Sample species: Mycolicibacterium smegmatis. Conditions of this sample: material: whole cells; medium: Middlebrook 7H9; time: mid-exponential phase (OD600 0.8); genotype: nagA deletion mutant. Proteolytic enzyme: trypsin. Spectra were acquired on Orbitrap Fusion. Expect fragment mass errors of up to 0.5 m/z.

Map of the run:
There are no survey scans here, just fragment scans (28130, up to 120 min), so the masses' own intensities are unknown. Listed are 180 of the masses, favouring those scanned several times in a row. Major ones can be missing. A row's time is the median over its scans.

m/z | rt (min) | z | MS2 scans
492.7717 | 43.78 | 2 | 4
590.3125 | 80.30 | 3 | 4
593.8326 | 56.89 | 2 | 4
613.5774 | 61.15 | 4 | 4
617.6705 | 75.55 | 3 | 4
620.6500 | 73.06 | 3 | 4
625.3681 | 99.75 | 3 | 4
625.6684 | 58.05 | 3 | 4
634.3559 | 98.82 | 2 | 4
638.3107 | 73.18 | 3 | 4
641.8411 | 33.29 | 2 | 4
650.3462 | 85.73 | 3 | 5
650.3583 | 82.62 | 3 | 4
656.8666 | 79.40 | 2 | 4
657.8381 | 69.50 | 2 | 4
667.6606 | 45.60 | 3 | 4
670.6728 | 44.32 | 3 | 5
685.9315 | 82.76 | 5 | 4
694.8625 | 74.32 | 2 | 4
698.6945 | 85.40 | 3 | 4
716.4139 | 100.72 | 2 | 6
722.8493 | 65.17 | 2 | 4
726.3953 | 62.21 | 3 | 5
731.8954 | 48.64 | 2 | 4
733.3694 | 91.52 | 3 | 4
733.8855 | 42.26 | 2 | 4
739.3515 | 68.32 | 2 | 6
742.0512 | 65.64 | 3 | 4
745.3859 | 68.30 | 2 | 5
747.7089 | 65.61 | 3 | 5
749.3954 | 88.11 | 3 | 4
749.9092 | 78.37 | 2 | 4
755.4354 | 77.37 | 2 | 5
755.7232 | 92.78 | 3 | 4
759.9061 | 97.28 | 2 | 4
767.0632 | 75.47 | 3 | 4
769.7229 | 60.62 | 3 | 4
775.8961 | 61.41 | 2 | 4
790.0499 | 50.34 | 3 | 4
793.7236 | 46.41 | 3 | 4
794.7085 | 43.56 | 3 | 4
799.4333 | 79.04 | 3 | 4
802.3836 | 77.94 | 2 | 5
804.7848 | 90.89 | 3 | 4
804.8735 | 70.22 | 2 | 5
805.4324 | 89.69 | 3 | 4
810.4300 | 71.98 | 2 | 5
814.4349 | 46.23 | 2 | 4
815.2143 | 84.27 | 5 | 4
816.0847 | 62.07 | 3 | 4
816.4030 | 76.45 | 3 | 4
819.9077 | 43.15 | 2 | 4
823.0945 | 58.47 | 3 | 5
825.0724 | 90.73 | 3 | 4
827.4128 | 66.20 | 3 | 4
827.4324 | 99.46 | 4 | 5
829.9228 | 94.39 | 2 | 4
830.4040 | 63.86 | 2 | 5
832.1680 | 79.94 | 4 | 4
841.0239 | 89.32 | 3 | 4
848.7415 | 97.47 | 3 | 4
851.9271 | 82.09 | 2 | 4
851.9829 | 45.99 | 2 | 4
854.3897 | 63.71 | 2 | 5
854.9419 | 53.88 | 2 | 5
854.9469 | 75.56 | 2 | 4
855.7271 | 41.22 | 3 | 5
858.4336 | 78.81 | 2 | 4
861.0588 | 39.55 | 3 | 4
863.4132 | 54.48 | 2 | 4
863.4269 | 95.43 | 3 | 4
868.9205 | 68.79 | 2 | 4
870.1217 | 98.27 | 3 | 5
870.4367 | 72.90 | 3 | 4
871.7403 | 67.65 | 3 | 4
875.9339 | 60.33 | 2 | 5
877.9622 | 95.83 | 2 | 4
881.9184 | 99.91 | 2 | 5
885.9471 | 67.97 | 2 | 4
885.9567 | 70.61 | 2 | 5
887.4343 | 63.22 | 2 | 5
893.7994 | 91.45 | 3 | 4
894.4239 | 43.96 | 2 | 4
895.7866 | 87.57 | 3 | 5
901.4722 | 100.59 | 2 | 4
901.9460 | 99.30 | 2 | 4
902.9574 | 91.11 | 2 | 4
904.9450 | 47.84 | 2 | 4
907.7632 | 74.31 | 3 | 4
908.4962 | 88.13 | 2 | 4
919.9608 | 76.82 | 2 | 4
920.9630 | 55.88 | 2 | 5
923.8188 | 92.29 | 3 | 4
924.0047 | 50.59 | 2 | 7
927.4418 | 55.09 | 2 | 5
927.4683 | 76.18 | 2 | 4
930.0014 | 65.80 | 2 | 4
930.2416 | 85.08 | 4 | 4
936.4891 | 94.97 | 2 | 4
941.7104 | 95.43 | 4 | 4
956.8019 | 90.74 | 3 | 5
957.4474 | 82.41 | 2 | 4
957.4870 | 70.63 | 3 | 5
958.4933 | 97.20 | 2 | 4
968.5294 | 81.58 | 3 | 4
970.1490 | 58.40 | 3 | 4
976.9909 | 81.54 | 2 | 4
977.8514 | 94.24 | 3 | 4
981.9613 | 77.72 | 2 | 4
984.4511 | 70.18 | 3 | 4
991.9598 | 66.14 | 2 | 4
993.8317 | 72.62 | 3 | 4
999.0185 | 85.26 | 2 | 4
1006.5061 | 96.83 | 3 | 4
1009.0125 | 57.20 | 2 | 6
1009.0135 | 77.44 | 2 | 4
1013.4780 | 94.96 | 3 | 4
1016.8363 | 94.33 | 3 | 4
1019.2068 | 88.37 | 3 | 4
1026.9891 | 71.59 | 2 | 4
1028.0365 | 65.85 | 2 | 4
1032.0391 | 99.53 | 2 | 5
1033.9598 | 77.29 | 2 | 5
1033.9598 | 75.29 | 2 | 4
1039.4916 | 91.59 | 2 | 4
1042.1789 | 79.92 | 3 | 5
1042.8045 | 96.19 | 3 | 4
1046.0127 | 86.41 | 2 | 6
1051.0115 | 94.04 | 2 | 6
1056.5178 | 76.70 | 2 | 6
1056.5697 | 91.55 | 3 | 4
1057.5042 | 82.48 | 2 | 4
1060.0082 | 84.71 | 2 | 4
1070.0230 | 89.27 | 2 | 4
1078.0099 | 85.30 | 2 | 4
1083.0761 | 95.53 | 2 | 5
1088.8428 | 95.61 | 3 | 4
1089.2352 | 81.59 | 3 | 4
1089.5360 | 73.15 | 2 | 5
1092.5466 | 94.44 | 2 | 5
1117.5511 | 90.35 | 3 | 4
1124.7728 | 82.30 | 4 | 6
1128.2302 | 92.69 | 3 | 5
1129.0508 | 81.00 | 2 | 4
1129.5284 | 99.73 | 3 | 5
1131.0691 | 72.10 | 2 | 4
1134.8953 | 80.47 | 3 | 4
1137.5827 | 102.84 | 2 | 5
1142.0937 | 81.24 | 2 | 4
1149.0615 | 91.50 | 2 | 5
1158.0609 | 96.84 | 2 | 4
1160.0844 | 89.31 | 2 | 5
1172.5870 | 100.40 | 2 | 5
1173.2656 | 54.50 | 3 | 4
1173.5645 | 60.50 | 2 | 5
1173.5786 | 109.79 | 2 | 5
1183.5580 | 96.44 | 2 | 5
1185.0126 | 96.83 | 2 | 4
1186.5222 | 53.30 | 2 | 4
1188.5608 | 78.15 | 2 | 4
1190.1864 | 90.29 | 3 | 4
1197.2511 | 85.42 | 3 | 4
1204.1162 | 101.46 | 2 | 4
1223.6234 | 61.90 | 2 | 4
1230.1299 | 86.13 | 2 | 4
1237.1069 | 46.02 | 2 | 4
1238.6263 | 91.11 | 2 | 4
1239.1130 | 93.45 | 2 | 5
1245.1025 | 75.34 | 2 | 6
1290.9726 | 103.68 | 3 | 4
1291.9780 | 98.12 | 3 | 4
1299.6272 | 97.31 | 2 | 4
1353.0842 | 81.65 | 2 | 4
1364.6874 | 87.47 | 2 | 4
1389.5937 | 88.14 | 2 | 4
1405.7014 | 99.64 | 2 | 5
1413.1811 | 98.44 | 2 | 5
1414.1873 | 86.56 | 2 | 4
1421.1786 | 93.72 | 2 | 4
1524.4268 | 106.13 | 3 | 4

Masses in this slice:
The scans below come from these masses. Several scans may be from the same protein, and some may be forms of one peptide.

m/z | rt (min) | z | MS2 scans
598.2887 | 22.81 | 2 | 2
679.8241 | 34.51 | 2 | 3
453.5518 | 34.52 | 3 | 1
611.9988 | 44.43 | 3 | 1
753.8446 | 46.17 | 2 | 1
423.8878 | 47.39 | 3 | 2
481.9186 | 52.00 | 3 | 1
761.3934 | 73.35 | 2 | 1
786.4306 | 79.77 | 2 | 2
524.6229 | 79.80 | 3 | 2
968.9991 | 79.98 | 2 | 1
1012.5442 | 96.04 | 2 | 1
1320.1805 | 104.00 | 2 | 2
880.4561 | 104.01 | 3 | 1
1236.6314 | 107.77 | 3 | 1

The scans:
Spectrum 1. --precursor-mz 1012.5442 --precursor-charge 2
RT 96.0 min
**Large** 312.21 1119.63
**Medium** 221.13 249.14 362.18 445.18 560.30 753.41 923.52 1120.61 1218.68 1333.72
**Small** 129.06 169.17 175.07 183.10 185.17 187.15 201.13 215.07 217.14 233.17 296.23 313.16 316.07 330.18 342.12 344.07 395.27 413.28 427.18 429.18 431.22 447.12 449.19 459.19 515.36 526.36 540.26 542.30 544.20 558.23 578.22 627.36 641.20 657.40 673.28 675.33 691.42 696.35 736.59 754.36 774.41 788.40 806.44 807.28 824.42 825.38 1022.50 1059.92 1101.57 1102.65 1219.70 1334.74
Best hit: TFISELDVPVVAGGVLDHR
Reliability: 0.99
From: Uncharacterized oxidoreductase MSMEG_1603/MSMEI_1564 (MSMEG_1603, A0QSU4)
Marked peaks:
y1	175.07
y2	312.21
y3	427.18
y4	540.26
y6	696.35
y7	753.41
y8	824.42
y9	923.52
y10	1022.50
y11	1119.63
y12	1218.68
y13	1333.72
b2	249.14
b3	362.18
b4	449.19
b5	578.22
b6	691.42
b4-H2O	431.22
b5-H2O	560.30
b6-H2O	673.28
a2	221.13
y7 isotope	754.36
y8 isotope	825.38
y11 isotope	1120.61
y12 isotope	1219.70
y13 isotope	1334.74

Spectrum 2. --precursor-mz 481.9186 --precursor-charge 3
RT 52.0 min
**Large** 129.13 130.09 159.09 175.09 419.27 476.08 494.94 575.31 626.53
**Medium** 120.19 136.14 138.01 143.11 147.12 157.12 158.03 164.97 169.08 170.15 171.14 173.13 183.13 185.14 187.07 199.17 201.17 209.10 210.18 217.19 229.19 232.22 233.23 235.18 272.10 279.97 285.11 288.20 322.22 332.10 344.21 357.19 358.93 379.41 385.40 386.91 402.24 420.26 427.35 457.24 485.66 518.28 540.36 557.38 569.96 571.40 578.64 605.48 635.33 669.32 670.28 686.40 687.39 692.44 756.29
Best hit: AM[+15.9949]AHLESLGVPFR
Reliability: 0.99
From: D-isomer specific 2-hydroxyacid dehydrogenase NAD-binding protein (MSMEI_2469, I7G083)
Marked peaks:
y1	175.09
y2	322.22
y3	419.27
y4	518.28
y5	575.31
b4	427.35
b5	540.36
b6	669.32
b7	756.29
b12++	635.33
y1-H2O	157.12
b3-H2O	272.10
b12-H2O++	626.53
precursor-H2O+++	476.08
imm. F	120.19
y3 isotope	420.26

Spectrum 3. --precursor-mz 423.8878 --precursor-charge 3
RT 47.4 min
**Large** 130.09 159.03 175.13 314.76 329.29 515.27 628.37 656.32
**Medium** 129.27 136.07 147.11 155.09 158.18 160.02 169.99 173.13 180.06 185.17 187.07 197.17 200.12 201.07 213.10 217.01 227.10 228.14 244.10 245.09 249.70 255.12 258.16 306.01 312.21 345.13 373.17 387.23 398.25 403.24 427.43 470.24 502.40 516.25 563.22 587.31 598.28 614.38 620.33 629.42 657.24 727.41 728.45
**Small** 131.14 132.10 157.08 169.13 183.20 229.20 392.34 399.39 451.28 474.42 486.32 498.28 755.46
Best hit: SREPWVWGPR
Reliability: 0.99
From: D-isomer specific 2-hydroxyacid dehydrogenase NAD-binding protein (MSMEI_2469, I7G083)
Marked peaks:
y1	175.13
y3	329.29
y4	515.27
y5	614.38
b2	244.10
b3	373.17
b3++	187.07
b4	470.24
b5	656.32
b6	755.46
y1-H2O	157.08
y2-NH3	255.12
y3-NH3	312.21
y4-NH3	498.28
b2-NH3	227.10
imm. W	159.03
y4 isotope	516.25
b5 isotope	657.24

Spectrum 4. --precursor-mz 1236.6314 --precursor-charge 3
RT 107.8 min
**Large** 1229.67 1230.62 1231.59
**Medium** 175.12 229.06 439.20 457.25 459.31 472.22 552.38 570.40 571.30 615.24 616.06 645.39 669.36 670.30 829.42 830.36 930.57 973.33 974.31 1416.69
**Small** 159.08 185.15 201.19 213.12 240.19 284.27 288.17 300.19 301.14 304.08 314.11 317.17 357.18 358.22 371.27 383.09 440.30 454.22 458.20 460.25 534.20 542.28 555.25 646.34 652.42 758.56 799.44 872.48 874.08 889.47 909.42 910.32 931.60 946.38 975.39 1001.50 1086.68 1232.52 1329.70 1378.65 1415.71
Best hit: TGAAGVIVGYGSTSGVTTSDEVLGISVPMATAIADAAAAR
Reliability: 0.90
From: Uncharacterized oxidoreductase MSMEG_1603/MSMEI_1564 (MSMEG_1603, A0QSU4)
Marked peaks:
y1	175.12
y3	317.17
y5	459.31
y7	645.39
y8	758.56
y9	829.42
y10	930.57
y11	1001.50
y13	1229.67
y15	1415.71
b2	159.08
b6	457.25
b7	570.40
b8	669.36
b10	889.47
b11	946.38
y3-NH3	300.19
y4-NH3	371.27
b6-H2O	439.20
b7-H2O	552.38
b8-NH3	652.42
b10-NH3	872.48
precursor-H2O+++	1230.62
b6 isotope	458.20
y5 isotope	460.25
b8 isotope	670.30
y10 isotope	931.60

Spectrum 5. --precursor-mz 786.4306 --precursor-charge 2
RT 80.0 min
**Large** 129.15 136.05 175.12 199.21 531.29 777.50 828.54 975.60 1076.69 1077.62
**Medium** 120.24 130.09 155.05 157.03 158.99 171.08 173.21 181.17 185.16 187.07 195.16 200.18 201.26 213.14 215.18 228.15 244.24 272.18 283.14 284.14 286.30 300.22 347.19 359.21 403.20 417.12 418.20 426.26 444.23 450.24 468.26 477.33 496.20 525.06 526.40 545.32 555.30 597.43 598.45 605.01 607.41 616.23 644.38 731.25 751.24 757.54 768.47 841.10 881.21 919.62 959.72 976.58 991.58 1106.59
Best hit: ATADHTFALILAATR
Reliability: 0.99
From: D-isomer specific 2-hydroxyacid dehydrogenase NAD-binding protein (MSMEI_2469, I7G083)
Marked peaks:
y1	175.12
y3	347.19
y4	418.20
y5	531.29
y6	644.38
y7	757.54
y8	828.54
y9	975.60
y10	1076.69
y11++	607.41
y14++	751.24
b2	173.21
b3	244.24
b4	359.21
b5	496.20
y1-H2O	157.03
b2-H2O	155.05
a5	468.26
precursor-H2O++	777.50
y9 isotope	976.58
y10 isotope	1077.62

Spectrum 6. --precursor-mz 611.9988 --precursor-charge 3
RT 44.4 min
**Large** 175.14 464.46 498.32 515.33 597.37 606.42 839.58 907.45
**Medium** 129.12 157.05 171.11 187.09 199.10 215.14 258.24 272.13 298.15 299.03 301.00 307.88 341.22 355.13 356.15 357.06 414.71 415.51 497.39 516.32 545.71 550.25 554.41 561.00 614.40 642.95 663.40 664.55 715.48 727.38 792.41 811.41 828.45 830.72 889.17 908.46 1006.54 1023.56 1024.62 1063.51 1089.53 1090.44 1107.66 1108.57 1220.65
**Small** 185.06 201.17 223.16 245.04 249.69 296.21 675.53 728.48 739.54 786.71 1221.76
Best hit: RTYELEDVTIVPSRR
Reliability: 0.99
From: Uncharacterized oxidoreductase MSMEG_1603/MSMEI_1564 (MSMEG_1603, A0QSU4)
Marked peaks:
y1	175.14
y4	515.33
y5	614.40
y5++	307.88
y6	727.38
y7	828.45
y7++	414.71
y8++	464.46
y11++	642.95
y14++	839.58
b4	550.25
b5	663.40
b6	792.41
b7	907.45
b8	1006.54
b9	1107.66
b9++	554.41
b10	1220.65
y4-NH3	498.32
y5-NH3	597.37
b9-H2O	1089.53
a1	129.12
b2 or y4++	258.24
b14++ or y14-H2O++	830.72
y4 isotope	516.32
b7 isotope	908.46
b9-H2O isotope	1090.44
b9 isotope	1108.57
b10 isotope	1221.76

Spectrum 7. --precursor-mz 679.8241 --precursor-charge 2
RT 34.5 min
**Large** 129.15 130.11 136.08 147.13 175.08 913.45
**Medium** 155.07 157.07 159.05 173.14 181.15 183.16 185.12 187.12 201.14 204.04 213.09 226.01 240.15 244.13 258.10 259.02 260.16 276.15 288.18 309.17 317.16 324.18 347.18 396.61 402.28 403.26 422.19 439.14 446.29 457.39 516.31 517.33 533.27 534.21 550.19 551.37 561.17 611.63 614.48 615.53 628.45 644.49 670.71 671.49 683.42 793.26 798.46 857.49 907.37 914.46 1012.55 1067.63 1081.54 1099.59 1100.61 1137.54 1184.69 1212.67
Best hit: AGYC[+57.0215]DLKEFQK
Reliability: 0.99
From: Uncharacterized oxidoreductase MSMEG_1603/MSMEI_1564 (MSMEG_1603, A0QSU4)
Marked peaks:
y1	147.13
y3	422.19
y4	551.37
y7	907.37
y8	1067.63
y10++	644.49
b2	129.15
b10	1212.67
y4-H2O	533.27
precursor-H2O++	670.71
imm. Y	136.08

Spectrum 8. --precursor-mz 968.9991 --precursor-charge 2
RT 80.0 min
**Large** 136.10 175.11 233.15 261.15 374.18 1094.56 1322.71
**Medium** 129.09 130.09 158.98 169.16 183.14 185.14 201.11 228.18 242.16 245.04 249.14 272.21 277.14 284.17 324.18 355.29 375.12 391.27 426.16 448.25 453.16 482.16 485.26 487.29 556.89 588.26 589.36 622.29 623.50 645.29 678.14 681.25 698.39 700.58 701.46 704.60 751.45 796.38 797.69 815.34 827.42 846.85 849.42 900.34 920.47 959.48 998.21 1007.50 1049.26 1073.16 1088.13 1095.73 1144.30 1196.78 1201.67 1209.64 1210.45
Best hit: PYILQLDSSANLSSSVSR
Reliability: 0.99
From: FMN dependent NADH:quinone oxidoreductase (azoR, A0QXP9)
Marked peaks:
y1	175.11
y4	448.25
y6	622.29
y8	849.42
y9	920.47
y10	1007.50
y11	1094.56
y12	1209.64
y13	1322.71
b2	261.15
b3	374.18
b4	487.29
a2	233.15
imm. Y	136.10
b3 isotope	375.12
y11 isotope	1095.73
y12 isotope	1210.45

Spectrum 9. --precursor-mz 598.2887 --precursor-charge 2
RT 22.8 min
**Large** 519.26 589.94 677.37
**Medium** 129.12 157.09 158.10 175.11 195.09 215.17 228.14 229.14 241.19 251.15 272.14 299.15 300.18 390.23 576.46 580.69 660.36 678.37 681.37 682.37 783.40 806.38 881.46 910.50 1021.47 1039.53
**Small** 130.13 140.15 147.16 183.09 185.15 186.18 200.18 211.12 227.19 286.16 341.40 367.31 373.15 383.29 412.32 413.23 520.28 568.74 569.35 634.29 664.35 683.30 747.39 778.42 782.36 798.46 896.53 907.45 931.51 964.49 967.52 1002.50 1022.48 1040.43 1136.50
Best hit: REYLDETGGR
Reliability: 0.99
From: Uncharacterized oxidoreductase MSMEG_1603/MSMEI_1564 (MSMEG_1603, A0QSU4)
Marked peaks:
y1	175.11
y4	390.23
y5	519.26
y6	634.29
y7	747.39
y8	910.50
y9	1039.53
b2	286.16
b5	677.37
b6	806.38
b7	907.45
b8	964.49
b9	1021.47
y1-H2O	157.09
y1-NH3	158.10
y2-NH3	215.17
y3-NH3	272.14
y4-NH3	373.15
b5-NH3	660.36
a1	129.12
a6	778.42
b5 isotope	678.37
y9 isotope	1040.43

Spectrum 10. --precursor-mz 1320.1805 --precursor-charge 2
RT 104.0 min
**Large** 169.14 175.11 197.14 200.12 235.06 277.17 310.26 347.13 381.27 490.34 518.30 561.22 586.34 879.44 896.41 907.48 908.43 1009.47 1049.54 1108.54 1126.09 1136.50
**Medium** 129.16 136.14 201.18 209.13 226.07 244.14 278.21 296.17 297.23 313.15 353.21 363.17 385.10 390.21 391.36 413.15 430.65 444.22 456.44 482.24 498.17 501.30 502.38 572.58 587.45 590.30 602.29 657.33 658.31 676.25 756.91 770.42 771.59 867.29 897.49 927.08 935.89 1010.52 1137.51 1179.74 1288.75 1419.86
Best hit: FEIPVIAHPTDALVSPEFAIEMGR
Reliability: 0.90
From: Uncharacterized oxidoreductase MSMEG_1603/MSMEI_1564 (MSMEG_1603, A0QSU4)
Marked peaks:
y1	175.11
y3	363.17
y6	676.25
y9	1049.54
y10	1136.50
y13	1419.86
b2	277.17
b3	390.21
b5	586.34
b7	770.42
b8	907.48
y10 isotope	1137.51

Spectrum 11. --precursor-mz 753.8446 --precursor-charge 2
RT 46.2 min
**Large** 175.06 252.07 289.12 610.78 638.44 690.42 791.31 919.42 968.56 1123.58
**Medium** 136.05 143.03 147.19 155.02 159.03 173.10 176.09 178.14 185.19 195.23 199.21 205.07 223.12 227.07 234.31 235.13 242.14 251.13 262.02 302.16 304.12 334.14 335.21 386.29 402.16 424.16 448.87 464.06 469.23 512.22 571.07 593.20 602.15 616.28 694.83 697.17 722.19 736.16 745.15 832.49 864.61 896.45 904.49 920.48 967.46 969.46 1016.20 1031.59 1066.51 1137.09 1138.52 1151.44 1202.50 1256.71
Best hit: DGNPGFQTGTELDR
Reliability: 0.99
From: Uncharacterized protein (MSMEI_4963, I7G6T9)
Marked peaks:
y1	175.06
y6	690.42
y7	791.31
y8	919.42
y9	1066.51
y10	1123.58
y11++	610.78
b2	173.10
y3-NH3	386.29
y5-NH3	616.28
y11-H2O	1202.50
b2-H2O	155.02
b5-NH3	424.16
b6-NH3	571.07
precursor-H2O++	745.15
y8 isotope	920.48

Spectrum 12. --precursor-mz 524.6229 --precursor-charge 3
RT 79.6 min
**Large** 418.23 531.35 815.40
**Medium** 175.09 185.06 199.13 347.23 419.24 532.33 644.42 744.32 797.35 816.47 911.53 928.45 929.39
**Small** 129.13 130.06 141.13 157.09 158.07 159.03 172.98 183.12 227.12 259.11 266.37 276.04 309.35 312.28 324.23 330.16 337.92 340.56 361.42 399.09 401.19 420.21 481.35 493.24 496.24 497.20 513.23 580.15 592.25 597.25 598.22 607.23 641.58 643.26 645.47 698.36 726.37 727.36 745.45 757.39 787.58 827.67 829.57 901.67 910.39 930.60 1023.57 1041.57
Same neutral mass as scan 5, at another charge and at about the same time. Shared peaks include that scan's b5, y1, y3, y4, y5, y6 and y7.
Best hit: ATADHTFALILAATR
Reliability: 0.99
From: D-isomer specific 2-hydroxyacid dehydrogenase NAD-binding protein (MSMEI_2469, I7G083)
Marked peaks:
y1	175.09
y3	347.23
y4	418.23
y5	531.35
y6	644.42
y7	757.39
b5	496.24
b6	597.25
b7	744.32
b8	815.40
b9	928.45
b10	1041.57
y1-H2O	157.09
y1-NH3	158.07
y2-NH3	259.11
y3-NH3	330.16
y4-NH3	401.19
b7-H2O	726.37
b8-H2O	797.35
b10-H2O	1023.57
y4 isotope	419.24
y5 isotope	532.33
y6 isotope	645.47
b7-H2O isotope	727.36
b7 isotope	745.45
b8 isotope	816.47
b9 isotope	929.39

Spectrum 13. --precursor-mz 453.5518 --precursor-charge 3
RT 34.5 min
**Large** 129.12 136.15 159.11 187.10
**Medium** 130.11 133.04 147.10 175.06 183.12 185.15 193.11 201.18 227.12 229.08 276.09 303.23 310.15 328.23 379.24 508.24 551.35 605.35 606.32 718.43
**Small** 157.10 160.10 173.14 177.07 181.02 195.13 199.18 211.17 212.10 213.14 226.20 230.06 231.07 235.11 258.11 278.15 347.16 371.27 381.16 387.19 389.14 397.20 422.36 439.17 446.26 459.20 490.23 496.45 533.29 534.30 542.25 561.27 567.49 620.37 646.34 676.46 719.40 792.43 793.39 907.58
The same neutral mass as scan 7, in a different charge state and at about the same time. Shared peaks include scan 7's b2, y1, y3, y4 and y7.
Best hit: AGYC[+57.0215]DLKEFQK
Reliability: 0.99
From: Uncharacterized oxidoreductase MSMEG_1603/MSMEI_1564 (MSMEG_1603, A0QSU4)
Marked peaks:
y1	147.10
y3	422.36
y4	551.35
y6	792.43
y7	907.58
b2	129.12
y2-NH3	258.11
y4-H2O	533.29
imm. Y	136.15
y6 isotope	793.39

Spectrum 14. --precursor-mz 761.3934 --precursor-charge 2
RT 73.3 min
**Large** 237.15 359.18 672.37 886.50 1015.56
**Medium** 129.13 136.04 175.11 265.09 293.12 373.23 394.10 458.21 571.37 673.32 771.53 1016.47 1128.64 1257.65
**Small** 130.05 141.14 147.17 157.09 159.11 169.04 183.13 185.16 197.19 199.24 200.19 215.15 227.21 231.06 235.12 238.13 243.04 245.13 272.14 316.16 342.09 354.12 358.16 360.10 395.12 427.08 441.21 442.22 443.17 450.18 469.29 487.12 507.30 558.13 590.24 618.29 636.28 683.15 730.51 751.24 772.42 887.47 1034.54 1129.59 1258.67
Best hit: TYELEDVTIVPSR
Reliability: 0.99
From: Uncharacterized oxidoreductase MSMEG_1603/MSMEI_1564 (MSMEG_1603, A0QSU4)
Marked peaks:
y1	175.11
y3	359.18
y4	458.21
y5	571.37
y6	672.37
y7	771.53
y8	886.50
y9	1015.56
y10	1128.64
y11	1257.65
b2	265.09
b3	394.10
b4	507.30
b5	636.28
b6	751.24
y1-H2O	157.09
y2-NH3	245.13
y3-NH3	342.09
y4-NH3	441.21
b5-H2O	618.29
a2	237.15
imm. Y	136.04
y3 isotope	360.10
b3 isotope	395.12
y6 isotope	673.32
y7 isotope	772.42
y8 isotope	887.47
y9 isotope	1016.47
y10 isotope	1129.59
y11 isotope	1258.67

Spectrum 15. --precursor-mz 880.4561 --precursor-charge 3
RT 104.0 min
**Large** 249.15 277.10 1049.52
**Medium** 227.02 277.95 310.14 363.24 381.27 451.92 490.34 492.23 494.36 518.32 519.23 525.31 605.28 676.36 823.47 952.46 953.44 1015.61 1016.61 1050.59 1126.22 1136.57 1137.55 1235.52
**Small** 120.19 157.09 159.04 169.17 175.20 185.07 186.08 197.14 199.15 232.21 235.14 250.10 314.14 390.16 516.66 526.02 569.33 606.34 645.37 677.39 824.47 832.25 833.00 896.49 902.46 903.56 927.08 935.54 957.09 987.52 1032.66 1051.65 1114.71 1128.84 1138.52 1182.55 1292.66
Same neutral mass as scan 10, in a different charge state and at about the same time. The peaks in common include scan 10's b2, b3, y1, y3, y6, y9 and y10.
Best hit: FEIPVIAHPTDALVSPEFAIEMGR
Reliability: 0.99
From: Uncharacterized oxidoreductase MSMEG_1603/MSMEI_1564 (MSMEG_1603, A0QSU4)
Marked peaks:
y1	175.20
y2	232.21
y3	363.24
y4	492.23
y5	605.28
y6	676.36
y7	823.47
y8	952.46
y9	1049.52
y9++	525.31
y10	1136.57
y11	1235.52
y22++	1182.55
b2	277.10
b3	390.16
y1-H2O	157.09
a2	249.15
y6 isotope	677.39
y7 isotope	824.47
y9 isotope	1050.59
y10 isotope	1137.55

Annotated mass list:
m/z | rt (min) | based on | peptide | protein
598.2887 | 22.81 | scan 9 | REYLDETGGR | MSMEG_1603
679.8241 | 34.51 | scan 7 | AGYC[+57.0215]DLKEFQK | MSMEG_1603
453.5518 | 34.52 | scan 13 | AGYC[+57.0215]DLKEFQK | MSMEG_1603
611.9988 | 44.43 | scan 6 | RTYELEDVTIVPSRR | MSMEG_1603
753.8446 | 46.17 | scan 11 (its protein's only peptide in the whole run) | DGNPGFQTGTELDR | Uncharacterized protein (I7G6T9) (rests on one peptide)
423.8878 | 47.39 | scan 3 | SREPWVWGPR | D-isomer specific 2-hydroxyacid dehydrogenase NAD-binding protein (I7G083)
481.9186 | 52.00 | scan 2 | AM[+15.9949]AHLESLGVPFR | D-isomer specific 2-hydroxyacid dehydrogenase NAD-binding protein (I7G083)
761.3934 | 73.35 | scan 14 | TYELEDVTIVPSR | MSMEG_1603
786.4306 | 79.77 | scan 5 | ATADHTFALILAATR | D-isomer specific 2-hydroxyacid dehydrogenase NAD-binding protein (I7G083)
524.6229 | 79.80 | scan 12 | ATADHTFALILAATR | D-isomer specific 2-hydroxyacid dehydrogenase NAD-binding protein (I7G083)
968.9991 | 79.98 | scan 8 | PYILQLDSSANLSSSVSR | azoR
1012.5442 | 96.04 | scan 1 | TFISELDVPVVAGGVLDHR | MSMEG_1603
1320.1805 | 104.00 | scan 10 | FEIPVIAHPTDALVSPEFAIEMGR | MSMEG_1603
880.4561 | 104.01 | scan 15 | FEIPVIAHPTDALVSPEFAIEMGR | MSMEG_1603
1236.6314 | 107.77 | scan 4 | TGAAGVIVGYGSTSGVTTSDEVLGISVPMATAIADAAAAR | MSMEG_1603

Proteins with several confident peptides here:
- Scans 1, 4, 6, 7, 9, 10, 13, 14 and 15: 7 peptides of Uncharacterized oxidoreductase MSMEG_1603/MSMEI_1564 (MSMEG_1603, A0QSU4). These scans cover residues 12-26, 44-67, 184-202, 210-259 and 358-368 of its 375 residues.
- Scans 2, 3, 5 and 12: 3 peptides of D-isomer specific 2-hydroxyacid dehydrogenase NAD-binding protein (MSMEI_2469, I7G083). These scans cover residues 13-25, 102-116 and 127-136 of its 317 residues.